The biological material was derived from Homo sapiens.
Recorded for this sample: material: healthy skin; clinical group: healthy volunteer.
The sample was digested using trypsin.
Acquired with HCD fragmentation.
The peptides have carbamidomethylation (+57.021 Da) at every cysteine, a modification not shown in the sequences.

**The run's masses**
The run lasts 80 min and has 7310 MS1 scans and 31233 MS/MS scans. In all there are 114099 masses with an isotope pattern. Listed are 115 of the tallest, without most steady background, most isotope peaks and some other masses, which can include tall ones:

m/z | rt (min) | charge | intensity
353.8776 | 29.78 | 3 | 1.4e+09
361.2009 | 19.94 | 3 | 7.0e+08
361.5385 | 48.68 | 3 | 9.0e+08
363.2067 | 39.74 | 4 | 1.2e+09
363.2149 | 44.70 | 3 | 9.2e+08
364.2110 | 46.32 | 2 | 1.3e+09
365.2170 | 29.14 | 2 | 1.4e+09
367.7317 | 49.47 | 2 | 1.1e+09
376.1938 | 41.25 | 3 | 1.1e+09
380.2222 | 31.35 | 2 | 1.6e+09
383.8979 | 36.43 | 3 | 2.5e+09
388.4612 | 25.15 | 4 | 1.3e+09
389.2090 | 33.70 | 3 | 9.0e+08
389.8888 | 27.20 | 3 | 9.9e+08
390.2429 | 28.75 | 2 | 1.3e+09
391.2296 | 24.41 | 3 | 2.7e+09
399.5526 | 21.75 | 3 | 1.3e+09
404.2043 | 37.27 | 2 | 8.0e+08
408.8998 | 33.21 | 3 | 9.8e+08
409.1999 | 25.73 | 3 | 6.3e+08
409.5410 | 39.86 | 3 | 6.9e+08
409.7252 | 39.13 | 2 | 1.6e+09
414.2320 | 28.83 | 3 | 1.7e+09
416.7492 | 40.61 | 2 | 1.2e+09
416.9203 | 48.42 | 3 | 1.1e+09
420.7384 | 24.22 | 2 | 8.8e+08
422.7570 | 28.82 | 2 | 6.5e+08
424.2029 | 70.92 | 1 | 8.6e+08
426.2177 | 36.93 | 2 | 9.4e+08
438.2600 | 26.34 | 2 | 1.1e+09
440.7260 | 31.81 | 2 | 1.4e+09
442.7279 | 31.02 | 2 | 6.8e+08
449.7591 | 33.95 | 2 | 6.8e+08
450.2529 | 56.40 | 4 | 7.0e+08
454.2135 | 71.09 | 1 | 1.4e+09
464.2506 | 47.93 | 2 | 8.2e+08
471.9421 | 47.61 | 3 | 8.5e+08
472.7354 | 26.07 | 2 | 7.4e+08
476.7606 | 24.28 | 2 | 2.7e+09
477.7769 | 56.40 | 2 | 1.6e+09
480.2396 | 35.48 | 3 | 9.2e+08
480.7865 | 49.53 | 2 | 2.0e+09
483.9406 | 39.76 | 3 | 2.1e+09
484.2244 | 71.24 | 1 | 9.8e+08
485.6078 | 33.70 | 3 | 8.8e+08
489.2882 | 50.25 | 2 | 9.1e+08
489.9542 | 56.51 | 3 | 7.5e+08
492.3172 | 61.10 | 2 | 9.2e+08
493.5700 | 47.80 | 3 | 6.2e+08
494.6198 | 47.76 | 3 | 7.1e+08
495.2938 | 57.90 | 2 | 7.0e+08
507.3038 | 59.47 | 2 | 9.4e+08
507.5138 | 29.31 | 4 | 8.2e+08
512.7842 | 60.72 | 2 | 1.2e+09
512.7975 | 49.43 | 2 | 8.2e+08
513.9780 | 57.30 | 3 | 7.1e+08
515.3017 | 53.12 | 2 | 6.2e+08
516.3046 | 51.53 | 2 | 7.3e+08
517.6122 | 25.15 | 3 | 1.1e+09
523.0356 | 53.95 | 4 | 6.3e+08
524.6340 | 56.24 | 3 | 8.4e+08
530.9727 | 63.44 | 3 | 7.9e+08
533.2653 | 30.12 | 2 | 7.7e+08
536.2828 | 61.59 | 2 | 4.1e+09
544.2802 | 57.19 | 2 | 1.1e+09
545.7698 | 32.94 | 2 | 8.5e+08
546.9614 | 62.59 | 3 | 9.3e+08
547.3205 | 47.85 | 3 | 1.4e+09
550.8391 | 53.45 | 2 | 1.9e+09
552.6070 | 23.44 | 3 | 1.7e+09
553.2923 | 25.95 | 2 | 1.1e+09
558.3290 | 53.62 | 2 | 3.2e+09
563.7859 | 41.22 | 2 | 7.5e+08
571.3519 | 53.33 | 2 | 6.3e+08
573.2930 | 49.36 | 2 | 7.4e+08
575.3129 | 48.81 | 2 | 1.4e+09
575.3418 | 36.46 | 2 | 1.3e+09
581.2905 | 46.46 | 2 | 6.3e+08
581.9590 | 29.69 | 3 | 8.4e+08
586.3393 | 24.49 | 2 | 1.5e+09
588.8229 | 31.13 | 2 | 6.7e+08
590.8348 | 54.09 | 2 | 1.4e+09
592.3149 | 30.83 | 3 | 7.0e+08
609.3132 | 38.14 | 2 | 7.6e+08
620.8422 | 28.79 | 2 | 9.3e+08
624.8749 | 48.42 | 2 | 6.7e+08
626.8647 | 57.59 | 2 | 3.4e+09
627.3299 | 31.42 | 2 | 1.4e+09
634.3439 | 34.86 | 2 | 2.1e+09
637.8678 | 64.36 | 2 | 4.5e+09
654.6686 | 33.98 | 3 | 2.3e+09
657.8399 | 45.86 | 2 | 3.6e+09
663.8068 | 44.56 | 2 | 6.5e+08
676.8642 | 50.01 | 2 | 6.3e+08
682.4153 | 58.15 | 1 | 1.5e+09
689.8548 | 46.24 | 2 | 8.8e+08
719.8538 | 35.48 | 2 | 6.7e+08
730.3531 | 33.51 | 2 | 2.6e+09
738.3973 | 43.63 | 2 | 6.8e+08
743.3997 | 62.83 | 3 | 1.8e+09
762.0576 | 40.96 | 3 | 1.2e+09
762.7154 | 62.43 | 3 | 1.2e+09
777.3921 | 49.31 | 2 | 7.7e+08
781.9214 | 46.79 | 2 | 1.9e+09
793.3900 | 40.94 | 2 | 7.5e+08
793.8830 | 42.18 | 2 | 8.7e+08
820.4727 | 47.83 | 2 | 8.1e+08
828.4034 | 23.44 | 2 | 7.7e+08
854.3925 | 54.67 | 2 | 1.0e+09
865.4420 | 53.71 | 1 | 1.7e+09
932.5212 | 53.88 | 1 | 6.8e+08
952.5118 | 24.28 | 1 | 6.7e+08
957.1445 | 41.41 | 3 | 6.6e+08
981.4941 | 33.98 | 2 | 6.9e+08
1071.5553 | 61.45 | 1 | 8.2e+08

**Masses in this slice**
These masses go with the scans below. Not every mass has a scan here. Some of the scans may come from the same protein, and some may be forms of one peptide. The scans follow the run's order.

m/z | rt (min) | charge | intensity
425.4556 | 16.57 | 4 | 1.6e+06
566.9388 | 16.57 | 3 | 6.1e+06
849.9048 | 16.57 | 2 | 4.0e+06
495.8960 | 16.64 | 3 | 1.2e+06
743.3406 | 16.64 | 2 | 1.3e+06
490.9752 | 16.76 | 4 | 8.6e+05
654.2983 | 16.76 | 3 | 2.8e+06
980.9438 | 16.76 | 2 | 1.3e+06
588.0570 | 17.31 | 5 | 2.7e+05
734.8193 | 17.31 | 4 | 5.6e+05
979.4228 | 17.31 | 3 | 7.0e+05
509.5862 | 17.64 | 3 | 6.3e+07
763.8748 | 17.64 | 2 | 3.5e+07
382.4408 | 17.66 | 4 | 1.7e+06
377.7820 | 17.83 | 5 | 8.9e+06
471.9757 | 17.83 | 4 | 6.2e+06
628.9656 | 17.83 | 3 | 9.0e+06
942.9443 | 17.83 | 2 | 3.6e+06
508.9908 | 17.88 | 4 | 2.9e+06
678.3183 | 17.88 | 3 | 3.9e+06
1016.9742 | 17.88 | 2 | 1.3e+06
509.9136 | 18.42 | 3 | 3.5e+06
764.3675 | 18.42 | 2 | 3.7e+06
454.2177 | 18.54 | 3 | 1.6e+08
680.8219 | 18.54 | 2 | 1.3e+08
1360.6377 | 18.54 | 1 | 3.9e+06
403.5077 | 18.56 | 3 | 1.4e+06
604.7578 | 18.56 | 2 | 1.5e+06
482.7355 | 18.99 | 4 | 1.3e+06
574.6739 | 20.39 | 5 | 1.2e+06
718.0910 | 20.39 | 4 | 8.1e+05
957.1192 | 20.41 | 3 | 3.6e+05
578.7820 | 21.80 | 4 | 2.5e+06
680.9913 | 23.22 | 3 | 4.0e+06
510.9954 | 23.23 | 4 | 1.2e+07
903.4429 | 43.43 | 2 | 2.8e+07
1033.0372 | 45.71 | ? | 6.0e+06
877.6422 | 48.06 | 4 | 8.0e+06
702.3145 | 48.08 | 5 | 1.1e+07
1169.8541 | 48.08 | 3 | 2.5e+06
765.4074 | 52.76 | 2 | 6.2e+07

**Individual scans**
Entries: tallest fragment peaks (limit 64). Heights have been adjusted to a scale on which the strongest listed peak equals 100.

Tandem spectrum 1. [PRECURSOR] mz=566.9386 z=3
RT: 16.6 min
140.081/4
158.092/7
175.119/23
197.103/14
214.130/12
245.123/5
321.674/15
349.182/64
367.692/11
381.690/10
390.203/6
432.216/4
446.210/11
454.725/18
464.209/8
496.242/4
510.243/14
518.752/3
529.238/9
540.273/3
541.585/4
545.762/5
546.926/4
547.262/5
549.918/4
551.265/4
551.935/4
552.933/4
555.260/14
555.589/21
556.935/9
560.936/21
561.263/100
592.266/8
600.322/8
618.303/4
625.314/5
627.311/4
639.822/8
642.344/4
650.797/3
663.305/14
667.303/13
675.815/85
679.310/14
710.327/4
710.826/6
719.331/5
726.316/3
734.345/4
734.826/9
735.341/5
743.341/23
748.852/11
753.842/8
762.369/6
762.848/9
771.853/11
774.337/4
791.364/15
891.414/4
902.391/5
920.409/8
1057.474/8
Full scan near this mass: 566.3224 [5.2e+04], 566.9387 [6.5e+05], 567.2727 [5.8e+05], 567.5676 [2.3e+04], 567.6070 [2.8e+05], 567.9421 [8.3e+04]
Annotated peaks: p-NH3+++ = 561.263, b12++ = 675.815, y3 = 349.182, y13++ = 743.341, y1 = 175.119, p-H2O+++ = 560.936, b8++ = 454.725, y7 = 791.364, b6++ = 321.674, b2-NH3 = 197.103, b9-NH3++ = 510.243, y6 = 663.305, y12++ = 679.310, b12-NH3++ = 667.303, b2 = 214.130, b8-NH3++ = 446.210, b7-NH3++ = 381.690, b14++ = 762.848, y13-NH3++ = 734.826, y9++ = 529.238, y8 = 920.409, y5 = 592.266, b14-H2O++ = 753.842, y9 = 1057.474, y4 = 464.209, y1-NH3 = 158.092, b13-NH3++ = 710.826, b7++ = 390.203, b7-NH3 = 762.369, b6-NH3 = 625.314, b10-NH3++ = 545.762, b13++ = 719.331, y8-H2O = 902.391, y2-NH3 = 245.123, y13-H2O++ = 734.345, b11++ = 618.303, b8-NH3 = 891.414, b13-H2O++ = 710.327, y7-NH3 = 774.337, RHEQ internal = 551.265, b6 = 642.344, b9++ = 518.752, y11++ = 650.797
Peptide call: GRQGSRHEQAQDSSR (prob. 99%)
Protein: Filaggrin (FLG, P20930)

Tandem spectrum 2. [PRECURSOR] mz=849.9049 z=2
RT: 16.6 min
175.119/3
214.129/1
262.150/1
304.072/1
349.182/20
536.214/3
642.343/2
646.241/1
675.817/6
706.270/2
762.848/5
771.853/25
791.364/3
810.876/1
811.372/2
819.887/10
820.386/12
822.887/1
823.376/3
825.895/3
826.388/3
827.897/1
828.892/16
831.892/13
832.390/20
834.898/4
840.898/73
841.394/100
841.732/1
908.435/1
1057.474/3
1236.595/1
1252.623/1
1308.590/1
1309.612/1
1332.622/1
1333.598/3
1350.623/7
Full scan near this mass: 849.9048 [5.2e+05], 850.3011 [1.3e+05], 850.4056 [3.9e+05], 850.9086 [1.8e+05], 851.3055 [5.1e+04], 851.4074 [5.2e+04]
The same neutral mass as scan 1, at another charge and at about the same time. Recurring here: scan 1's b2, b6, b12++, b14++, y1, y3, y7 and y9.
Annotated peaks: p-NH3++ = 841.394, p-H2O++ = 840.898, y3 = 349.182, b12 = 1350.623, b12++ = 675.817, b14++ = 762.848, y7 = 791.364, y9 = 1057.474, b12-NH3 = 1333.598, y1 = 175.119, b6 = 642.343, b8 = 908.435, b12-H2O = 1332.622, y2 = 262.150, b2 = 214.129
Peptide call: GRQGSRHEQAQDSSR (prob. 90%)
Protein: Filaggrin (FLG, P20930)

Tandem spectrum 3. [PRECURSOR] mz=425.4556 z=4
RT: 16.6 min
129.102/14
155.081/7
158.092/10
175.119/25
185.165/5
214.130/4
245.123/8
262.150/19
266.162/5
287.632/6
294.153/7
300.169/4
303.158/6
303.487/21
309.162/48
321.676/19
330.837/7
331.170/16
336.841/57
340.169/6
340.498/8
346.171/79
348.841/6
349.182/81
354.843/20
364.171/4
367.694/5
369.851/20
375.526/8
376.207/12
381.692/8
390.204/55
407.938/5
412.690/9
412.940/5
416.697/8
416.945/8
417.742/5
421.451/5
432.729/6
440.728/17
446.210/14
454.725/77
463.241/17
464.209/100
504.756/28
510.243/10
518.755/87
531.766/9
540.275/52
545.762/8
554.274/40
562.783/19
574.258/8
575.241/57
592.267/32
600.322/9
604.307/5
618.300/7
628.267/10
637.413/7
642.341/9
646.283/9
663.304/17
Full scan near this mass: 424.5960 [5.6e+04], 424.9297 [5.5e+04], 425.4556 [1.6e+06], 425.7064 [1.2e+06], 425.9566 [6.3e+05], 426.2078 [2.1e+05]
The same neutral mass as scan 1, in a different charge state and at about the same time. Shared peaks include scan 1's b8++, b9++, b11++, y1, y3, y4, y5 and y6.
Annotated peaks: y4 = 464.209, b9++ = 518.755, y3 = 349.182, b9+++ = 346.171, b8++ = 454.725, y5-NH3 = 575.241, b7++ = 390.204, b10++ = 554.274, y5 = 592.267, y1 = 175.119, b8+++ = 303.487, b10+++ = 369.851, b6++ = 321.676, y2 = 262.150, y6 = 663.304, y3-H2O = 331.170, b8-NH3++ = 446.210, b9-NH3++ = 510.243, y1-NH3 = 158.092, y6-NH3 = 646.283, b6 = 642.341, y2-NH3 = 245.123, b7-NH3++ = 381.692, b10-NH3++ = 545.762, y5-H2O = 574.258, b11++ = 618.300, y5-H2O++ = 287.632, b2 = 214.130
Peptide call: GRQGSRHEQAQDSSR (prob. 99%)
Protein: Filaggrin (FLG, P20930)

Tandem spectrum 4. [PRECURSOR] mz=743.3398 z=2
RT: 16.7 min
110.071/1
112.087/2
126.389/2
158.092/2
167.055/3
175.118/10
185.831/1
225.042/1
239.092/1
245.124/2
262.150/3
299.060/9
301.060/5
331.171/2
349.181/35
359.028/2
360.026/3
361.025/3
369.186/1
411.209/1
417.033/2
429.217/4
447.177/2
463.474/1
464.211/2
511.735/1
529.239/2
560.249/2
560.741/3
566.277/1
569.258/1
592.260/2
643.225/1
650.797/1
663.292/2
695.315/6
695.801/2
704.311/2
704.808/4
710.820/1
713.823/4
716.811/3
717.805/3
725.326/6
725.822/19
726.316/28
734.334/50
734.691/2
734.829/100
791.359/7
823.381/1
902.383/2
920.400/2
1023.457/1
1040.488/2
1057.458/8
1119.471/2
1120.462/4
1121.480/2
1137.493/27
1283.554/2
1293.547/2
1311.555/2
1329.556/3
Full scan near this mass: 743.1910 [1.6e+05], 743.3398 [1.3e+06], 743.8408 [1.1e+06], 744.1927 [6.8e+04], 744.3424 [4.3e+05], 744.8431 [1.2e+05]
Against scan 3, this peptide measures about 213.13 Da lighter. Recurring here: scan 3's y1, y2, y3, y4, y5 and y6. Shifted by that mass, divided by the ion's charge: that scan's b6 to 429.217 (b4 here), b11++ to 511.735 (b9++ here).
Annotated peaks: p-NH3++ = 734.829, p-H2O++ = 734.334, y3 = 349.181, b10 = 1137.493, y1 = 175.118, y9 = 1057.458, y7 = 791.359, b6 = 695.315, b10-NH3 = 1120.462, b4 = 429.217, y2 = 262.150, b10-NH3++ = 560.741, b12 = 1311.555, b10-H2O++ = 560.249, y8 = 920.400, y6 = 663.292, y3-H2O = 331.171, y4 = 464.211, b12-H2O = 1293.547, a3 = 245.124, b10-H2O = 1119.471, y11-NH3 = 1283.554, y4-NH3 = 447.177, imm R-NH3 = 112.087, y5 = 592.260, y9++ = 529.239, a2 = 158.092, y8-H2O = 902.383, b9++ = 511.735, b4-H2O = 411.209, b10++ = 569.258, y11++ = 650.797, b7 = 823.381, b5 = 566.277, imm H = 110.071
Peptide call: QGSRHEQAQDSSR (prob. 99%)
Protein: Filaggrin (FLG, P20930)

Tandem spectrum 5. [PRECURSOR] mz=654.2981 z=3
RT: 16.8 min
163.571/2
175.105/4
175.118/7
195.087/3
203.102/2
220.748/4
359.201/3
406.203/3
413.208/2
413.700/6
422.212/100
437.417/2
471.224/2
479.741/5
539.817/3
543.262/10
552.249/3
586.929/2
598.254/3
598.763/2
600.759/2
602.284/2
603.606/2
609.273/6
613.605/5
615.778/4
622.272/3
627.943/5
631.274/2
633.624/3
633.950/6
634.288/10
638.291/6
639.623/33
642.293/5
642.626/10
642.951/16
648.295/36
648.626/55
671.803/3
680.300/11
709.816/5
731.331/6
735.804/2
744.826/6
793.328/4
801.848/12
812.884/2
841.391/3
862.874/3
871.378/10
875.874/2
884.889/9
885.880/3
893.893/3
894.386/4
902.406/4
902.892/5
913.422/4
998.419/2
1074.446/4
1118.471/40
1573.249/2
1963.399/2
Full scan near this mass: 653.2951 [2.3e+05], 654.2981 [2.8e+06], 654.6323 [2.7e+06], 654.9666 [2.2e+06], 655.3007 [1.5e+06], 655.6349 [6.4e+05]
Annotated peaks: y8++ = 422.212, p-NH3+++ = 648.626, b10 = 1118.471, p-H2O+++ = 648.295, y15++ = 801.848, y13++ = 680.300, y16-NH3++ = 871.378, y5 = 543.262, b17-H2O++ = 884.889, y1 = 175.118, b6 = 731.331, y8-NH3++ = 413.700, y14++ = 744.826, b13++ = 709.816, y12++ = 615.778, b17++ 13C = 894.386, y15-NH3++ = 793.328, a2 = 175.105, b3 = 359.201, b17++ = 893.893, y4 = 406.203, b7-H2O = 841.391, y16+++ = 586.929, b5 = 602.284, b2 = 203.102, y8-H2O++ = 413.208
Peptide call: TTRNEEQSGDGSRHSGSR (prob. 99%)
Protein: Filaggrin (FLG, P20930)

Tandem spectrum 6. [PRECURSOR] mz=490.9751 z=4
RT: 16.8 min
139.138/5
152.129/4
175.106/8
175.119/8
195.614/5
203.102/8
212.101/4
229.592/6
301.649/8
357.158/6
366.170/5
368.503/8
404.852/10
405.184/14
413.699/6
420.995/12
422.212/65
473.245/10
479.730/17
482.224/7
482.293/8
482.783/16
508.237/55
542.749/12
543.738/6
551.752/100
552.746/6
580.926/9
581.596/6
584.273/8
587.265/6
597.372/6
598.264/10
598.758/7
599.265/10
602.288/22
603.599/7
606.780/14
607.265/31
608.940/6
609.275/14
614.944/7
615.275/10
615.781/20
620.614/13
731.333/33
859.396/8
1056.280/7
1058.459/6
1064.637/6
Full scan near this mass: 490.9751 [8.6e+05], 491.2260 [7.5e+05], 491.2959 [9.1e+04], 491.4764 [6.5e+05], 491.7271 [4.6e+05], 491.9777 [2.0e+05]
Same neutral mass as scan 5, in a different charge state and at about the same time. Recurring here: scan 5's b2, b5, b6, y1, y8++ and y12++.
Annotated peaks: y11++ = 551.752, y8++ = 422.212, y10++ = 508.237, b6 = 731.333, y12-NH3++ = 607.265, b5 = 602.288, y12++ = 615.781, y9++ = 479.730, y12-H2O++ = 606.780, y17+++ = 620.614, y11-H2O++ = 542.749, b4 = 473.245, b7 = 859.396, b2 = 203.102, b5-H2O = 584.273, y1 = 175.119, b5++ = 301.649, a2 = 175.106, b6-H2O++ = 357.158, y8-NH3++ = 413.699, b6++ = 366.170
Peptide call: TTRNEEQSGDGSRHSGSR (prob. 99%)
Protein: Filaggrin (FLG, P20930)

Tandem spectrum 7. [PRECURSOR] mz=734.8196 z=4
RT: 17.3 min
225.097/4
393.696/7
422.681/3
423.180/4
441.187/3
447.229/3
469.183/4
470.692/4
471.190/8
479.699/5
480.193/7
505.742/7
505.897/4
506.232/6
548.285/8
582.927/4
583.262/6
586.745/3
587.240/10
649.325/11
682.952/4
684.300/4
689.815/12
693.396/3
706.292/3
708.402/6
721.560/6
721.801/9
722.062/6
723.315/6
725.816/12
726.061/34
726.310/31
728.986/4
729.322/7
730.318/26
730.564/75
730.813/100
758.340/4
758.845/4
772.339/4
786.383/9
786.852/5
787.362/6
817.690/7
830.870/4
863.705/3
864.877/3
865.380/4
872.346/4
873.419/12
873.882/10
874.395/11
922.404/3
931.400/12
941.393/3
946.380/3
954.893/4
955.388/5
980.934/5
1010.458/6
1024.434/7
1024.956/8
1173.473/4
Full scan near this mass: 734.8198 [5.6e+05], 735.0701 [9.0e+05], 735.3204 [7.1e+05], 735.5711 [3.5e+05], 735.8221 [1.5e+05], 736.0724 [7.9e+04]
Annotated peaks: p-NH3++++ 13C = 730.813, p-NH3++++ = 730.564, p-H2O++++ = 730.318, y18++ = 931.400, y13++ = 689.815, y8 = 873.419, y6 = 649.325, y17++ = 873.882, b10-NH3++ = 587.240, y7 = 786.383, y5 = 548.285, y7++ = 393.696, y9++ = 505.742, y21+++ 13C = 729.322, b8-NH3++ = 480.193, y23+++ = 817.690, y20++ = 1024.434, y17+++ 13C = 583.262, y14+++ 13C = 506.232, b18-NH3++ = 955.388, b8-H2O++ = 479.699, y19++ = 980.934, y15++ = 786.852, y17+++ = 582.927, b10-NH3 = 1173.473, y21+++ = 728.986, b4-NH3 = 469.183, y14++ 13C = 758.845, y14++ = 758.340, y17-NH3++ = 865.380, b7-NH3 = 872.346, HS internal = 225.097, b18-H2O++ = 954.893, y14+++ = 505.897, y4 = 447.229, y18-H2O++ = 922.404, b10-H2O++ = 586.745, y17-H2O++ = 864.877
Peptide call: QGYHHEHSVDSSGHSGSHHSHTTSQGR (prob. 99%)
Protein: Filaggrin (FLG, P20930)

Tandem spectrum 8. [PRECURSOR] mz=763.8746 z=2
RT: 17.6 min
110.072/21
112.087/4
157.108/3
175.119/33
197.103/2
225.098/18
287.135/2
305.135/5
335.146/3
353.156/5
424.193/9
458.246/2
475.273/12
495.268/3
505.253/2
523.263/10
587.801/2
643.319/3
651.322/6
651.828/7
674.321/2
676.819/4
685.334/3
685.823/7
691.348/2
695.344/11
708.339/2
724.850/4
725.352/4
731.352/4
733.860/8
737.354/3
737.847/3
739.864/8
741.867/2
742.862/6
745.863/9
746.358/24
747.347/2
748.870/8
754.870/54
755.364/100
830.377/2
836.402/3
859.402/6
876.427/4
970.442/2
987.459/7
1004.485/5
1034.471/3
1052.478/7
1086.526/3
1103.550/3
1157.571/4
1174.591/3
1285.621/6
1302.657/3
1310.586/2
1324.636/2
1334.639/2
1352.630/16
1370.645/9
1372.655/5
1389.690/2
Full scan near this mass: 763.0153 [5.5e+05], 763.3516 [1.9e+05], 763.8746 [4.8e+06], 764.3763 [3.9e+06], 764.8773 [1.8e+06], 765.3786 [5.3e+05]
Annotated peaks: p-NH3++ = 755.364, p-H2O++ = 754.870, y1 = 175.119, imm H = 110.072, b2 = 225.098, b13 = 1352.630, y4 = 475.273, y13++ = 695.344, b5 = 523.263, b4 = 424.193, b10 = 1052.478, y9-NH3 = 987.459, y12++ = 651.828, y8-NH3 = 859.402, b6 = 651.322, y12-NH3 = 1285.621, y13-NH3 = 1372.655, y9 = 1004.485, b3 = 353.156, y8 = 876.427, imm R-NH3 = 112.087, y11-NH3 = 1157.571, b13++ = 676.819, y11 = 1174.591, y10-NH3 = 1086.526, y12-NH3++ = 643.319, a5 = 495.268, y1-H2O = 157.108, y10 = 1103.550, b8 = 836.402, y12 = 1302.657, b3-H2O = 335.146, b10-H2O = 1034.471, y6-NH3 = 674.321, y6 = 691.348, y4-NH3 = 458.246, SQA internal = 287.135, y11++ = 587.801, y13 = 1389.690, a13 = 1324.636, b7 = 708.339, a2 = 197.103, b5-H2O = 505.253
Peptide call: HSQAVQGQSEGSRR (prob. 99%)
Protein: Filaggrin (FLG, P20930)

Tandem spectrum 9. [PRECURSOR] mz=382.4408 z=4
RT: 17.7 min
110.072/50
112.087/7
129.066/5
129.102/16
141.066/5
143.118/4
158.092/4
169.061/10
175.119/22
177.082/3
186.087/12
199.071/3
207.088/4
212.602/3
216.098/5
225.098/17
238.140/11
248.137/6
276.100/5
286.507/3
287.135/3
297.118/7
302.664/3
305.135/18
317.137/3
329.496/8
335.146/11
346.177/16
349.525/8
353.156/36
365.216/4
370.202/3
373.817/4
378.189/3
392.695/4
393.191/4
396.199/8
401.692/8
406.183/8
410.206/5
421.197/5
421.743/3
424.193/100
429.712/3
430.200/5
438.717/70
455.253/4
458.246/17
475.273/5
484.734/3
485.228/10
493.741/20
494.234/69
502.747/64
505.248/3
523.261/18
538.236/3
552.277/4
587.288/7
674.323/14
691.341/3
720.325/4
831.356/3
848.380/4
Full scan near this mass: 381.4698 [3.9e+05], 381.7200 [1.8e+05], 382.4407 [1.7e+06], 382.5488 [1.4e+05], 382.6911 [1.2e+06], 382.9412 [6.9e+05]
Same neutral mass as scan 8, in a different charge state and at about the same time. Shared peaks include scan 8's b2, b3, b4, b5, y1, y4 and y6.
Annotated peaks: b4 = 424.193, y8++ = 438.717, y9-NH3++ = 494.234, y9++ = 502.747, imm H = 110.072, b3 = 353.156, y1 = 175.119, y9-H2O++ = 493.741, b5 = 523.261, b2 = 225.098, y4-NH3 = 458.246, y6++ = 346.177, y6-NH3 = 674.323, QG internal = 186.087, b3-H2O = 335.146, y4++ = 238.140, a4 = 396.199, b4-H2O = 406.183, y7-NH3++ = 401.692, y5-NH3 = 587.288, imm R-NH3 = 112.087, y8-NH3++ = 430.200, y4 = 475.273, y7++ = 410.206, SQ internal = 216.098, y1-NH3 = 158.092, y10++ = 552.277, b2-H2O = 207.088, SQA internal = 287.135, b5-H2O = 505.248, y8-H2O++ = 429.712, b3++ = 177.082, y5++ = 302.664, y6 = 691.341, b4++ = 212.602
Peptide call: HSQAVQGQSEGSRR (prob. 99%)
Protein: Filaggrin (FLG, P20930)

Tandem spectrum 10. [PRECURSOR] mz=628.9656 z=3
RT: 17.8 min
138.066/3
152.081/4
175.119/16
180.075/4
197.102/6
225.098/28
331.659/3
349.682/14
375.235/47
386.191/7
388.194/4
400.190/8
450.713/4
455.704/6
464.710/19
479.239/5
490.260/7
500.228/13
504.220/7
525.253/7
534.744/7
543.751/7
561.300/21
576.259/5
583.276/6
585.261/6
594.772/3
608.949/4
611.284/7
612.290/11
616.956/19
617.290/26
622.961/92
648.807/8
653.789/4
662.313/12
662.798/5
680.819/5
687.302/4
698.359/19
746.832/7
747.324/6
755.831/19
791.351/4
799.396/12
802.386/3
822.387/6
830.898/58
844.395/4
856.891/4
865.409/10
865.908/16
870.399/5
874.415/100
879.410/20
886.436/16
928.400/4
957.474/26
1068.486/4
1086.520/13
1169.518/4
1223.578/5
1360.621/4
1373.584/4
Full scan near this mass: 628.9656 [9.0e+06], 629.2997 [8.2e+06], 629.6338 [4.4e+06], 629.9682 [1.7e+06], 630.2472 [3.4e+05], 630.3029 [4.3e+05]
Annotated peaks: y16++ = 874.415, p-H2O+++ = 622.961, y15++ = 830.898, y3 = 375.235, b2 = 225.098, y9 = 957.474, y5 = 561.300, y6 = 698.359, b8++ = 464.710, b14++ = 755.831, y16-NH3++ = 865.908, y8 = 886.436, y1 = 175.119, y6++ = 349.682, b9++ = 500.228, y10 = 1086.520, b6 = 662.313, y11++ = 612.290, y16-H2O++ = 865.409, b7++ = 400.190, y4 = 490.260, b14-H2O++ = 746.832, b10-H2O++ = 534.744, b10++ = 543.751, b5 = 525.253, b8-H2O++ = 455.704, b14-NH3++ = 747.324, b11-H2O++ = 585.261, a2 = 197.102, y15-NH3++ = 822.387, y16+++ = 583.276, y9++ = 479.239, y11 = 1223.578, y12++ = 680.819, b12++ = 662.798, b12-H2O++ = 653.789, b11-H2O = 1169.518, y12 = 1360.621, SGSR internal = 388.194, b6++ = 331.659, y14++ = 802.386
Peptide call: HSGSRHHEASTHADISR (prob. 99%)
Protein: Filaggrin (FLG, P20930)

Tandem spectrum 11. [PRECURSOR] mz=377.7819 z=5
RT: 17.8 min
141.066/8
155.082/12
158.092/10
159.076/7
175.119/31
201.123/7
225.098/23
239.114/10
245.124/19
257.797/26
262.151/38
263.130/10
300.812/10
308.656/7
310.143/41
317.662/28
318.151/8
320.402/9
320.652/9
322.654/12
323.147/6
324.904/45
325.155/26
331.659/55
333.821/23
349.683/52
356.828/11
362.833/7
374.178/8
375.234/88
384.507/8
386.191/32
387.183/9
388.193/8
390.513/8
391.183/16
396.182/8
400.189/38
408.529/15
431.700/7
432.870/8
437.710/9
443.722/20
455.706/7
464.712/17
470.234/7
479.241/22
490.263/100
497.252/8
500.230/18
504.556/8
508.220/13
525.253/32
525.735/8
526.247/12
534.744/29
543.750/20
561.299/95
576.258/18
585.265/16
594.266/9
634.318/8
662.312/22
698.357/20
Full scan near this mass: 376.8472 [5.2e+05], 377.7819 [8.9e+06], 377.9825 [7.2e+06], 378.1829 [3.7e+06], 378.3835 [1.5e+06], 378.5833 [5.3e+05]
The same neutral mass as scan 10, in a different charge state and at about the same time. Shared peaks include that scan's b10++, y1, y3, y4, y5, y6, y6++ and y9++.
Annotated peaks: y4 = 490.263, y5 = 561.299, y3 = 375.234, b6++ = 331.659, y6++ = 349.683, b8+++ = 310.143, y2 = 262.151, b7++ = 400.189, b5 = 525.253, y1 = 175.119, b10-H2O++ = 534.744, b2 = 225.098, b9+++ = 333.821, y9++ = 479.241, b6 = 662.312, y8++ = 443.722, y6 = 698.357, b10++ = 543.750, y2-NH3 = 245.124, b9++ = 500.230, b8++ = 464.712, b7-H2O++ = 391.183, b11-H2O++ = 585.265, y11+++ = 408.529, b6-H2O++ = 322.654, b5++ = 263.130, y1-NH3 = 158.092, TH internal = 239.114, b11++ = 594.266, a6 = 634.318, AS-H2O internal = 141.066, p-H2O^5 = 374.178, SGSR internal = 388.193, b10+++ = 362.833, y9-H2O++ = 470.234, b8-H2O++ = 455.706, AS internal = 159.076, IS internal = 201.123, b6-NH3++ = 323.147
Peptide call: HSGSRHHEASTHADISR (prob. 99%)
Protein: Filaggrin (FLG, P20930)

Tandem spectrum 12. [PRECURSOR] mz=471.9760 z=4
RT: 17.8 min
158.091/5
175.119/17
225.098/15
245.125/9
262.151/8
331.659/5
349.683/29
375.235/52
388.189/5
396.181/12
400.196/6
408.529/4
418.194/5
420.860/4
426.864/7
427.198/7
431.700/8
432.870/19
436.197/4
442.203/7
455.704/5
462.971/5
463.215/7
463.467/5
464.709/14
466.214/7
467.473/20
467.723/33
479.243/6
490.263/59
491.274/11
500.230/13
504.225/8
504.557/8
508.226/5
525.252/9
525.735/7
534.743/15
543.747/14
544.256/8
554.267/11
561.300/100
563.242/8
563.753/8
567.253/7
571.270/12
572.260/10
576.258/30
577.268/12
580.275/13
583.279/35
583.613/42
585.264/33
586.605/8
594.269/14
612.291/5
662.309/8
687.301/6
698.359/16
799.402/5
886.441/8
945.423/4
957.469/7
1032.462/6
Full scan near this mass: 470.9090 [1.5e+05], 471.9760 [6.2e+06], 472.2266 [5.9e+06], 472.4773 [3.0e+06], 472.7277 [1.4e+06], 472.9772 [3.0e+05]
Same neutral mass as scan 10, at another charge and at about the same time. Shared peaks include scan 10's y5, y6, y6++, y8, y9, y9++, y11++ and y16+++.
Annotated peaks: y5 = 561.300, y4 = 490.263, y3 = 375.235, y16+++ 13C = 583.613, y16+++ = 583.279, b11-H2O++ = 585.264, p-NH3++++ = 467.723, y6++ = 349.683, p-H2O++++ = 467.473, y1 = 175.119, y6 = 698.359, b2 = 225.098, b10-H2O++ = 534.743, b8++ = 464.709, b10++ = 543.747, b11++ = 594.269, b9++ = 500.230, y15+++ = 554.267, y2-NH3 = 245.125, b5 = 525.252, b14+++ 13C = 504.557, y2 = 262.151, b6 = 662.309, y8 = 886.441, b14+++ = 504.225, b12+++ = 442.203, y9 = 957.469, y9++ = 479.243, b5-NH3 = 508.226, b6++ = 331.659, y7 = 799.402, y11++ = 612.291, b8-H2O++ = 455.704, y1-NH3 = 158.091, y11+++ = 408.529
Peptide call: HSGSRHHEASTHADISR (prob. 99%)
Protein: Filaggrin (FLG, P20930)

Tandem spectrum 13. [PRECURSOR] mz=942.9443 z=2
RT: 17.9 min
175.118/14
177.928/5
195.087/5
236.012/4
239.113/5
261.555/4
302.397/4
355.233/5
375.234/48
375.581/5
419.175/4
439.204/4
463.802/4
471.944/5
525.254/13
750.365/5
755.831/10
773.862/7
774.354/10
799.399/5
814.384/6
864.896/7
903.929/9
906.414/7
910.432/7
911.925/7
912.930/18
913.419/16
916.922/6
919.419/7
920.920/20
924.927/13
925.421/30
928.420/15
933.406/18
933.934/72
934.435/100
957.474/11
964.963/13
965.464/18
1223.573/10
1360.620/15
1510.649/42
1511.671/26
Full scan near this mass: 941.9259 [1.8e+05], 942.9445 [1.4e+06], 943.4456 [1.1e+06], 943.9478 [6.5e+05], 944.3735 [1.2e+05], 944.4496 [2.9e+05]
Same neutral mass as scan 12, at another charge and at about the same time. The peaks in common include that scan's b5, y1, y3, y7 and y9.
Annotated peaks: p-NH3++ = 934.435, p-H2O++ = 933.934, y3 = 375.234, b14 = 1510.649, y12 = 1360.620, b8 = 928.420, y1 = 175.118, b5 = 525.254, y9 = 957.474, b14++ = 755.831, y11 = 1223.573, y7 = 799.399, y13-NH3++ = 750.365, TH internal = 239.113
Peptide call: HSGSRHHEASTHADISR (prob. 90%)
Protein: Filaggrin (FLG, P20930)

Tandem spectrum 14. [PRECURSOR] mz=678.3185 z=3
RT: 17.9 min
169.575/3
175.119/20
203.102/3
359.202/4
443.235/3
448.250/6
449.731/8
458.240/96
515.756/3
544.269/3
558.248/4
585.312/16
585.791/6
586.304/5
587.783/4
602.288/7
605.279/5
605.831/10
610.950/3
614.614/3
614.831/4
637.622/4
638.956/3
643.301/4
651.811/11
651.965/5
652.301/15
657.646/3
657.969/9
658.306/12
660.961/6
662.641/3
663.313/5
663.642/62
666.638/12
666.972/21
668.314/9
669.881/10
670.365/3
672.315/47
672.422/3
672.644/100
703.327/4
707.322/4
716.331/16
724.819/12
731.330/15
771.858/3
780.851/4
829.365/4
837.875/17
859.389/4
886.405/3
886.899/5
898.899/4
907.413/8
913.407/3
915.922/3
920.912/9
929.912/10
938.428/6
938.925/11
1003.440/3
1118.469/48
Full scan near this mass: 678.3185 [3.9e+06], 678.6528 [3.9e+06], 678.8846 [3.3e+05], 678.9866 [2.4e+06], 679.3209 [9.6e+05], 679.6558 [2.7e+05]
Annotated peaks: p-NH3+++ = 672.644, y8++ = 458.240, b10 = 1118.469, p-H2O+++ = 672.315, y1 = 175.119, y15++ = 837.875, y5 = 585.312, y13++ = 716.331, b6 = 731.330, b13++ = 724.819, y12++ = 651.811, b17++ = 929.912, b17-H2O++ = 920.912, y8-NH3++ = 449.731, y16-NH3++ = 907.413, b5 = 602.288, y4 = 448.250, b16++ 13C = 886.899, y14++ = 780.851, y11++ = 587.783, y12-NH3++ = 643.301, y13-H2O++ = 707.322, b3 = 359.202, y15-NH3++ = 829.365, b7 = 859.389, y16+++ = 610.950, b2 = 203.102, y9++ = 515.756, b16++ = 886.405, y16++ = 915.922, y10++ = 544.269, y14-H2O++ = 771.858, b9 = 1003.440
Peptide call: TTRNEEQSGDSSRHSVSR (prob. 99%)
Protein: Filaggrin (FLG, P20930)

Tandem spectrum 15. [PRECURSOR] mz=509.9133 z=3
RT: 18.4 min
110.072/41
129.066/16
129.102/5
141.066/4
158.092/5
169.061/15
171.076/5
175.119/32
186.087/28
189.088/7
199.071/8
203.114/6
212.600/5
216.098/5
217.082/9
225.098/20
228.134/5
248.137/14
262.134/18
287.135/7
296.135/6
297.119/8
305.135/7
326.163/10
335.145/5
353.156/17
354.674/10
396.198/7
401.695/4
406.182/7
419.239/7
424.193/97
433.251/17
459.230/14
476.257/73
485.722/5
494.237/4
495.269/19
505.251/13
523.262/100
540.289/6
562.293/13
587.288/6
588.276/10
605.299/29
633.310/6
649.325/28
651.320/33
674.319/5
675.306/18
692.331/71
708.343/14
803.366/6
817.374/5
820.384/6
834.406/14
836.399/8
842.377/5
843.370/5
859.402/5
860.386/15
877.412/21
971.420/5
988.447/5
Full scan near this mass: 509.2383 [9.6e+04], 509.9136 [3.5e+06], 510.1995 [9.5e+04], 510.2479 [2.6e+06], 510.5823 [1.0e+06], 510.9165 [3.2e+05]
Compared with scan 8, this peptide measures about 0.98 Da heavier. The peaks in common include that scan's b2, b3, b4, b5, b6, b7, b8 and y1. Shifted by that mass: scan 8's y4 to 476.257, y6 to 692.331, y8 to 877.412.
Annotated peaks: b5 = 523.262, b4 = 424.193, y4 = 476.257, y6 = 692.331, imm H = 110.072, b6 = 651.320, y1 = 175.119, y5 = 605.299, QG internal = 186.087, y8 = 877.412, b2 = 225.098, a5 = 495.269, y6-NH3 = 675.306, b5++ = 262.134, b3 = 353.156, y8-NH3 = 860.386, b7 = 708.343, y4-NH3 = 459.230, b5-H2O = 505.251, b6++ = 326.163, b7++ = 354.674, y5-NH3 = 588.276, SE internal = 217.082, b8 = 836.399, SE-H2O internal = 199.071, SE-CO internal = 189.088, b4-H2O = 406.182, a4 = 396.198, y3 = 419.239, SQA internal = 287.135, y5-H2O = 587.288, y7-NH3 = 803.366, b6-H2O = 633.310, y7 = 820.384, SQ internal = 216.098, y6-H2O = 674.319, b3-H2O = 335.145, b4++ = 212.600, y8-H2O = 859.402, y1-NH3 = 158.092, y9-NH3 = 988.447, VQ internal = 228.134, y7-H2O++ = 401.695, y9-H2O++ = 494.237
Peptide call: HSQAVQGQSEGSR[Deamidated]R (prob. 75%); HSQAVQGQSEGSRR[Deamidated] (prob. 15%)
Localization is not certain.
Protein: Filaggrin (FLG, P20930)

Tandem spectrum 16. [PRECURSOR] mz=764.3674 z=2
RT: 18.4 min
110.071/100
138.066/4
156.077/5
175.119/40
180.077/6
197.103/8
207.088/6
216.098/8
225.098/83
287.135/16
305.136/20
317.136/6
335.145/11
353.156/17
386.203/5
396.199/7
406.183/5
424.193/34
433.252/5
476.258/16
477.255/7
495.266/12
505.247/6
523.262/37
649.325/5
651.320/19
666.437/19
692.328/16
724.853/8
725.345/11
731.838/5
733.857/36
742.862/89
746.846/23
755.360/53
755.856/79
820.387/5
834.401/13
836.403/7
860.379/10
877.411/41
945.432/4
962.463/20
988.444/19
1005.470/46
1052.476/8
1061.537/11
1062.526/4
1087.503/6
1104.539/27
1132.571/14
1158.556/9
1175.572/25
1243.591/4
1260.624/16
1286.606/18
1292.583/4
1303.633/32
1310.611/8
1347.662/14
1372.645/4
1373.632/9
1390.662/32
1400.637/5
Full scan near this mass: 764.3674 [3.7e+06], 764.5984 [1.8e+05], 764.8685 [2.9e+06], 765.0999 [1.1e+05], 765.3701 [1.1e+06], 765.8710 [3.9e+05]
Compared with scan 8, this peptide measures about 0.99 Da heavier. The peaks in common include that scan's b2, b3, b4, b5, b6, b8, b10 and y1. Moved by the same mass: that scan's y4 to 476.258, y6 to 692.328, y8 to 877.411, y9 to 1005.470, y10 to 1104.539.
Annotated peaks: imm H = 110.071, b2 = 225.098, p-NH3++ = 755.856, p-H2O++ = 755.360, y9 = 1005.470, y8 = 877.411, y1 = 175.119, b5 = 523.262, b4 = 424.193, y12 = 1303.633, y13 = 1390.662, y10 = 1104.539, y11 = 1175.572, b6 = 651.320, y9-NH3 = 988.444, y12-NH3 = 1286.606, b3 = 353.156, y4 = 476.258, y6 = 692.328, SQA internal = 287.135, a5 = 495.266, b3-H2O = 335.145, y8-NH3 = 860.379, y11-NH3 = 1158.556, y13-NH3 = 1373.632, a2 = 197.103, SQ internal = 216.098, b10 = 1052.476, a4 = 396.199, b8 = 836.403, b5-H2O = 505.247, y10-NH3 = 1087.503, b2-H2O = 207.088, y7 = 820.387, SQAV internal = 386.203, b4-H2O = 406.183, y13-H2O = 1372.645
Peptide call: HSQAVQGQSEGSR[Deamidated]R (prob. 90%)
Protein: Filaggrin (FLG, P20930)

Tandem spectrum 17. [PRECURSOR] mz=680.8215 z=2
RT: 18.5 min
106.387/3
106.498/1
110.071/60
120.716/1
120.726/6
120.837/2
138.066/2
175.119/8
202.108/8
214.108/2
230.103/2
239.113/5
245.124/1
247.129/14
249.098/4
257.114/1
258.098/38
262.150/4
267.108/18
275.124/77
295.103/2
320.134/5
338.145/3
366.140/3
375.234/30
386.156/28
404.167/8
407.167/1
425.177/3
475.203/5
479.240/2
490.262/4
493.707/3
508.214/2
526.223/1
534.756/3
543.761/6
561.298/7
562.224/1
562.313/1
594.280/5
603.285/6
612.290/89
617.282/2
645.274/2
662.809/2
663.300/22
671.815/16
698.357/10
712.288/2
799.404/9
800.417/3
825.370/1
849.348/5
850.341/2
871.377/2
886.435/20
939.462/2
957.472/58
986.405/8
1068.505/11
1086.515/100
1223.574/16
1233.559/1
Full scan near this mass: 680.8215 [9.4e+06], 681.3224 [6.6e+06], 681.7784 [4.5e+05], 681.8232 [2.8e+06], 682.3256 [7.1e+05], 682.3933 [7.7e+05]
Compared with scan 11, the neutral mass is about 524.24 Da lighter. The peaks in common include that scan's y1, y2, y3, y4, y5, y6 and y9++.
Annotated peaks: y10 = 1086.515, y11++ = 612.290, b2 = 275.124, imm H = 110.071, y9 = 957.472, y3 = 375.234, b3-H2O = 386.156, y8 = 886.435, HE internal = 267.108, p-H2O++ = 671.815, y11 = 1223.574, a2 = 247.129, y10-H2O = 1068.505, y6 = 698.357, y7 = 799.404, y1 = 175.119, b9 = 986.405, b3 = 404.167, y5 = 561.298, y11-H2O++ = 603.285, y10++ = 543.761, TH internal = 239.113, b4 = 475.203, HEA-H2O internal = 320.134, y4 = 490.262, HE-H2O internal = 249.098, y2 = 262.150, HEA internal = 338.145, b9++ = 493.707, HEAS internal = 425.177, y10-H2O++ = 534.756, b6-H2O = 645.274, y9-H2O = 939.462, y9++ = 479.240, b8 = 871.377, b2-H2O = 257.114, y2-NH3 = 245.124
Peptide call: HHEASTHADISR (prob. 99%)
Protein: Filaggrin (FLG, P20930)

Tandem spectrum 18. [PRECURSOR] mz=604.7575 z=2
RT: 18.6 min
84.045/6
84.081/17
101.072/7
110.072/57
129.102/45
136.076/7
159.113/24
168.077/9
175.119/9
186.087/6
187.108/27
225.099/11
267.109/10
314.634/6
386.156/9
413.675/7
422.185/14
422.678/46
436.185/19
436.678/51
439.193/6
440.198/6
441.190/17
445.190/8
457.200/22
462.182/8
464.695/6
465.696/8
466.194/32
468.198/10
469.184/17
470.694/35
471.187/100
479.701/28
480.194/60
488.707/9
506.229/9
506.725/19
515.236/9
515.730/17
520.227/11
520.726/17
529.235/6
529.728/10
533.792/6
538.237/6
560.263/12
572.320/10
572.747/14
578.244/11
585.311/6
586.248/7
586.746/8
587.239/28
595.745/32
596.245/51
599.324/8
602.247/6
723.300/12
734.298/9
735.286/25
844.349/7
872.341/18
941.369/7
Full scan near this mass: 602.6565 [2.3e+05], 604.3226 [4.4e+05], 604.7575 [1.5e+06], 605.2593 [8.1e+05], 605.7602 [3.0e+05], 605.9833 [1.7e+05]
Annotated peaks: b8-NH3++ = 480.194, imm H = 110.072, b7-NH3++ = 436.678, p-NH3++ = 596.245, p-H2O++ = 595.745, b8-H2O++ = 479.701, SV internal = 187.108, b6-NH3 = 735.286, SV-CO internal = 159.113, y4 = 457.200, b7-H2O++ = 436.185, b7-NH3 = 872.341, b4-NH3 = 469.184, y6 = 723.300, HS internal = 225.099, HE internal = 267.109, b4-H2O = 468.198, b9-NH3++ = 529.728, b8++ = 488.707, b6-H2O = 734.298, b2-H2O = 168.077, b7++ = 445.190, imm Y = 136.076, y5 = 586.248, a1 = 101.072, b9-H2O++ = 529.235, b2 = 186.087, imm E-H2O = 84.045, y4-H2O = 439.193, b9++ = 538.237
Peptide call: QGYHHEHSVD (prob. 99%)
Protein: Filaggrin (FLG, P20930)

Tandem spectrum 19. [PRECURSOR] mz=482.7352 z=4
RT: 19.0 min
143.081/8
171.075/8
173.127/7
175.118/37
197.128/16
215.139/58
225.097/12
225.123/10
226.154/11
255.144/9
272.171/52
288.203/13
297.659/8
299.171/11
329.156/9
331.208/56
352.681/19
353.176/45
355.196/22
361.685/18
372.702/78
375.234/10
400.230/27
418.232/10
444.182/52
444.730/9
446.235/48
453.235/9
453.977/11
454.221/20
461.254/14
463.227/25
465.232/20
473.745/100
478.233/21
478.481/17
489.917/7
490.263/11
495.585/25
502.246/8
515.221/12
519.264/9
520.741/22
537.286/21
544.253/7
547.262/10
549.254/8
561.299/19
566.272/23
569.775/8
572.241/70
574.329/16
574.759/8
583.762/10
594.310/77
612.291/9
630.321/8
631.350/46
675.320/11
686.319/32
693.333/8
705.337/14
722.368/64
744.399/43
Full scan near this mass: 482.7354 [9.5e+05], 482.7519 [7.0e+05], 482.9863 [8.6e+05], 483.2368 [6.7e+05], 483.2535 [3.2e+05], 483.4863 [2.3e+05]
Annotated peaks: y1 = 175.118, p-NH3++++ = 478.233, y12+++ = 454.221, y5 = 561.299, b6++ = 352.681, p-NH3++++ 13C = 478.481, b2 = 225.097, y4 = 490.263, y3 = 375.234, y11++ = 612.291
Peptide call: HSVSRHHEASTHADISR as its M+1 isotope (prob. 50%)
Protein: Filaggrin (FLG, P20930), if the peptide is right

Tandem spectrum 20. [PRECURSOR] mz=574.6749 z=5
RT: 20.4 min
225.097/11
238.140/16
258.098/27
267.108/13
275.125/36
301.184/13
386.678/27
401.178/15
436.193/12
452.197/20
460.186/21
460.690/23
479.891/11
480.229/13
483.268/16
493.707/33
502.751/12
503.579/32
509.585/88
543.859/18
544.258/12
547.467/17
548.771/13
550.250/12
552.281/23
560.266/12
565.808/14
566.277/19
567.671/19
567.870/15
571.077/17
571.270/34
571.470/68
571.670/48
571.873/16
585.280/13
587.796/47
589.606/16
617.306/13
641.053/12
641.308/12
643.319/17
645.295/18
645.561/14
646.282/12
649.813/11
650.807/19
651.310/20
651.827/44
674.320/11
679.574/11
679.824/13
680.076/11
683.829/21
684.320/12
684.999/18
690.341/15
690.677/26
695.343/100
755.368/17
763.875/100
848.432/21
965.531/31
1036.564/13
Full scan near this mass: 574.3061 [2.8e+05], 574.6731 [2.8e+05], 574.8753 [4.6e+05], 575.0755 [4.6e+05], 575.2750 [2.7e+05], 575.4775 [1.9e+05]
Compared with scan 8, this peptide measures about 1342.60 Da heavier. Recurring here: scan 8's y11++, y12++ and y13++.
Annotated peaks: y13++ = 695.343, y14++ = 763.875, y14+++ = 509.585, p-NH3^5 13C = 571.470, p-NH3^5 13C2 = 571.670, y11++ = 587.796, y12++ = 651.827, b2 = 275.125, p-NH3^5 = 571.270, b9++ = 493.707, y19+++ = 690.677, y10++ = 552.281, y14-NH3++ = 755.368, y12-NH3++ = 643.319, p-H2O^5 = 571.077, p-NH3^5 13C3 = 571.873, y4++ = 238.140, b16+++ = 589.606, QGQS internal = 401.178, HE internal = 267.108, b10++ = 550.250, y9++ = 502.751, b8++ = 436.193, b19+++ = 684.320, HS internal = 225.097, y6-NH3 = 674.320
Peptide call: HHEASTHADISR[Deamidated]HSQAVQGQSEGSRR (prob. 85%)
Protein: Filaggrin (FLG, P20930)

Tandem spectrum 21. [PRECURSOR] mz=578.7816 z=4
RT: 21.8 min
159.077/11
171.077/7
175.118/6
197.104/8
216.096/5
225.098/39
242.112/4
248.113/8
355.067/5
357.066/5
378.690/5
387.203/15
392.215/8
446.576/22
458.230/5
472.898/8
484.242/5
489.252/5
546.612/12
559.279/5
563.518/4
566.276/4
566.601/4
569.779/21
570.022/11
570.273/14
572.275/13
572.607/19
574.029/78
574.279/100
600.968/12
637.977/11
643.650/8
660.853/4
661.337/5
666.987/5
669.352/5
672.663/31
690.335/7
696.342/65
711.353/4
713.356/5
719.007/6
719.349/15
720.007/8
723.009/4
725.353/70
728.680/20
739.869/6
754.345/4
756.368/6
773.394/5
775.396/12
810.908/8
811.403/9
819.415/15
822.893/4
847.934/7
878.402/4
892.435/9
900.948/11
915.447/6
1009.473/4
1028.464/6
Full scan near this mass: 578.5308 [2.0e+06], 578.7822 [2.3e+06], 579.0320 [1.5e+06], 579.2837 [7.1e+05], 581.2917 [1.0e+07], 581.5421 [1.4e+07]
Annotated peaks: p-NH3++++ = 574.279, p-H2O++++ = 574.029, y21+++ = 725.353, y20+++ = 696.342, b2 = 225.098, y19+++ = 672.663, y13+++ = 446.576, y16++ = 819.415, y8++ = 387.203, y16+++ = 546.612, y17+++ = 600.968, y17++ = 900.948, SA internal = 159.077, y16-NH3++ 13C = 811.403, y18+++ = 643.650, a2 = 197.104, y16-NH3++ = 810.908, y1 = 175.118, y8-NH3 = 756.368, y13++ = 669.352, SQ internal = 216.096, y8-NH3++ = 378.690, y8 = 773.394, y10++ = 484.242, y13-NH3++ = 660.853, PGS internal = 242.112
Peptide call: HSASQYGQDTIRGHPGSSRGGR as its M+1 isotope (prob. 90%)
Protein: Filaggrin (FLG, P20930)

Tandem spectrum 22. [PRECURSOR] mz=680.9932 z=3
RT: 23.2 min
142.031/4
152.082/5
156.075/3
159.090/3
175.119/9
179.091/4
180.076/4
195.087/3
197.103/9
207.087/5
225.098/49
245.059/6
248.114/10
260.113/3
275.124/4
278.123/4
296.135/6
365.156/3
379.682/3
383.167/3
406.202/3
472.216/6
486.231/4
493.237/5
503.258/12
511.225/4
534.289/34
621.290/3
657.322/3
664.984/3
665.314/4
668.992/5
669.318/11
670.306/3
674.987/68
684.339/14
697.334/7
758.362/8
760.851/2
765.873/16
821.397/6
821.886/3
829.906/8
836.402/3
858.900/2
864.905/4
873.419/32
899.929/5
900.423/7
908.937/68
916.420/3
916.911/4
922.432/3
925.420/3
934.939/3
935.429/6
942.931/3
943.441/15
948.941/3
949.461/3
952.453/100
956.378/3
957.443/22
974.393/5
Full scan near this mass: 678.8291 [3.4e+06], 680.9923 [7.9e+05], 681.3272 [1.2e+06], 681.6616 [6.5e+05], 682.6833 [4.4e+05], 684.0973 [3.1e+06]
Annotated peaks: y18++ = 952.453, p-H2O+++ = 674.987, y17++ = 908.937, b2 = 225.098, y10++ = 534.289, y16++ = 873.419, y14++ = 765.873, y18-H2O++ = 943.441, y13++ = 684.339, y5 = 503.258, a2 = 197.103, y1 = 175.119, y15++ = 829.906, y17-NH3++ = 900.423, y7 = 697.334, b3 = 296.135, y15-NH3++ = 821.397, y17-H2O++ = 899.929, b9 = 974.393, b2-H2O = 207.087, y16-NH3++ = 864.905, b3-H2O = 278.123, y5-NH3 = 486.231, b5 = 511.225, y4 = 406.202, b9-H2O = 956.378, b4-H2O = 365.156, b4 = 383.167, GH internal = 195.087, b18-NH3++ = 925.420, b14-H2O++ = 760.851
Peptide call: HSASQYGQDTIRGHPGSSR (prob. 99%)
Protein: Filaggrin (FLG, P20930)

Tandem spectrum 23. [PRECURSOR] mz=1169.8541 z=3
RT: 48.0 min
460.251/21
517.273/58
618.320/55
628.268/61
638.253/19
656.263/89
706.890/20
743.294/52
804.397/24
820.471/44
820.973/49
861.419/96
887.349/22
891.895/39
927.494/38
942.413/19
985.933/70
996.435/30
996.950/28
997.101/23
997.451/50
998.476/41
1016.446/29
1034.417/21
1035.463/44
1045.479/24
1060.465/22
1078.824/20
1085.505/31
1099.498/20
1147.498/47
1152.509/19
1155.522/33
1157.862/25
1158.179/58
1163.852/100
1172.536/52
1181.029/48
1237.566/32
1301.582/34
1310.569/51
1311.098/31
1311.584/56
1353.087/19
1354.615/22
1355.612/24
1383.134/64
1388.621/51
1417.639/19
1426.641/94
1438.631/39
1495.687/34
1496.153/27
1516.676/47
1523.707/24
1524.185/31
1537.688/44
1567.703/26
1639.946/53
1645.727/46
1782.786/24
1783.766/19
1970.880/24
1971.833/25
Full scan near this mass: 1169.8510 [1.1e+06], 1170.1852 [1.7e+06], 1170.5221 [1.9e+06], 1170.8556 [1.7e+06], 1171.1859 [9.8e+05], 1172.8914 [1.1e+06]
Annotated peaks: p-H2O+++ = 1163.852, y8 = 861.419, y26++ = 1426.641, b7 = 656.263, y18++ = 985.933, y25++ = 1383.134, a7 = 628.268, y5 = 517.273, y6 = 618.320, y11 = 1172.536, b8 = 743.294, b13 = 1310.569, y13 = 1388.621, y21++ = 1181.029, b12 = 1147.498, y14 = 1516.676, y15 = 1645.727, y19++ = 1035.463, b15 = 1537.688, y9 = 998.476, b14 = 1438.631, y16++ = 891.895, y12 = 1301.582, y11-NH3 = 1155.522, y22++ = 1237.566, y23++ = 1311.098, y10 = 1085.505, b19++ = 996.435, b28++ = 1496.153, y16 = 1782.786, y28++ = 1523.707, y7 = 804.397, y18 = 1970.880, y24++ = 1354.615, b20++ = 1060.465, b10 = 887.349, b11 = 1034.417, y4 = 460.251, y30+++ = 1078.824, y20++ = 1099.498, b7-H2O = 638.253, y26-H2O++ = 1417.639, y17++ = 942.413
Peptide call: SGETSGHSGSFLYQVSTHEQSESSHGWTGPSTR (prob. 99%)
Protein: Filaggrin (FLG, P20930)

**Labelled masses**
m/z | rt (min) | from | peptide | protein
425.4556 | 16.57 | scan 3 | GRQGSRHEQAQDSSR | FLG
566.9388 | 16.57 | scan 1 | GRQGSRHEQAQDSSR | FLG
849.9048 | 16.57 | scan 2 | GRQGSRHEQAQDSSR | FLG
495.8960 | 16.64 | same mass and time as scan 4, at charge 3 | QGSRHEQAQDSSR | FLG
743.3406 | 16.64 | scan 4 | QGSRHEQAQDSSR | FLG
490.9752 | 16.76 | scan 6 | TTRNEEQSGDGSRHSGSR | FLG
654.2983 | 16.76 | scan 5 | TTRNEEQSGDGSRHSGSR | FLG
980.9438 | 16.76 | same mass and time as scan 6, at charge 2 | TTRNEEQSGDGSRHSGSR | FLG
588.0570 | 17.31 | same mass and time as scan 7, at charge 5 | QGYHHEHSVDSSGHSGSHHSHTTSQGR | FLG
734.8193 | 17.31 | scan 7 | QGYHHEHSVDSSGHSGSHHSHTTSQGR | FLG
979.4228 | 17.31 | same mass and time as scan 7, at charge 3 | QGYHHEHSVDSSGHSGSHHSHTTSQGR | FLG
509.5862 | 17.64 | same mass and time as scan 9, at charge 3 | HSQAVQGQSEGSRR | FLG
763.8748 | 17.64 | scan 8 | HSQAVQGQSEGSRR | FLG
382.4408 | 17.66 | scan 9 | HSQAVQGQSEGSRR | FLG
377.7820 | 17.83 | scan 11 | HSGSRHHEASTHADISR | FLG
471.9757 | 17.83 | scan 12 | HSGSRHHEASTHADISR | FLG
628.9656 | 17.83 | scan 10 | HSGSRHHEASTHADISR | FLG
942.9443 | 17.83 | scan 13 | HSGSRHHEASTHADISR | FLG
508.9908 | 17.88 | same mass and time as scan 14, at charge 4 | TTRNEEQSGDSSRHSVSR | FLG
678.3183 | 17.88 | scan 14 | TTRNEEQSGDSSRHSVSR | FLG
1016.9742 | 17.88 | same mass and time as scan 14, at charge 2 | TTRNEEQSGDSSRHSVSR | FLG
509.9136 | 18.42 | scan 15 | HSQAVQGQSEGSR[Deamidated]R (site uncertain) | FLG
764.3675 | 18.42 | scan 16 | HSQAVQGQSEGSR[Deamidated]R | FLG
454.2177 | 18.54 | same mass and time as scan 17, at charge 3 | HHEASTHADISR | FLG
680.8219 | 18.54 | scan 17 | HHEASTHADISR | FLG
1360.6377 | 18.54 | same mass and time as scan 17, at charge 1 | HHEASTHADISR | FLG
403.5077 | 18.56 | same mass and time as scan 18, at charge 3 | QGYHHEHSVD | FLG
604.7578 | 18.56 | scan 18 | QGYHHEHSVD | FLG
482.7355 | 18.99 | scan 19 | HSVSRHHEASTHADISR as its M+1 isotope (uncertain) | FLG, if the peptide is right
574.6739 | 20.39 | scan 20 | HHEASTHADISR[Deamidated]HSQAVQGQSEGSRR | FLG
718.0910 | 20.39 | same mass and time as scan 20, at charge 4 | HHEASTHADISR[Deamidated]HSQAVQGQSEGSRR | FLG
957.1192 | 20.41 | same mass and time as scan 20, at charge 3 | HHEASTHADISR[Deamidated]HSQAVQGQSEGSRR | FLG
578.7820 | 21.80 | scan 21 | HSASQYGQDTIRGHPGSSRGGR as its M+1 isotope | FLG
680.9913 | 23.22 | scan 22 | HSASQYGQDTIRGHPGSSR | FLG
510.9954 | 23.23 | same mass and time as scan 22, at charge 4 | HSASQYGQDTIRGHPGSSR | FLG
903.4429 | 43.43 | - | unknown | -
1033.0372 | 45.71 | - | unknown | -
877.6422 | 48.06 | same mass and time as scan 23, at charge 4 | SGETSGHSGSFLYQVSTHEQSESSHGWTGPSTR | FLG
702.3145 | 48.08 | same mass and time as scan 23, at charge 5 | SGETSGHSGSFLYQVSTHEQSESSHGWTGPSTR | FLG
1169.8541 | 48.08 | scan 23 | SGETSGHSGSFLYQVSTHEQSESSHGWTGPSTR | FLG
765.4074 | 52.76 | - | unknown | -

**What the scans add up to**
- Scans 1, 2, 3, 4, 5, 6, 7, 8, 9, 10, 11, 12, 13, 14, 15, 16, 17, 18, 20, 21, 22 and 23: 13 peptides of Filaggrin (FLG, P20930). These scans cover residues 2728-2775, 2798-2824, 2840-2883, 3100-3121 and 3164-3181 of its 4061 residues. Scan 19 may belong here too.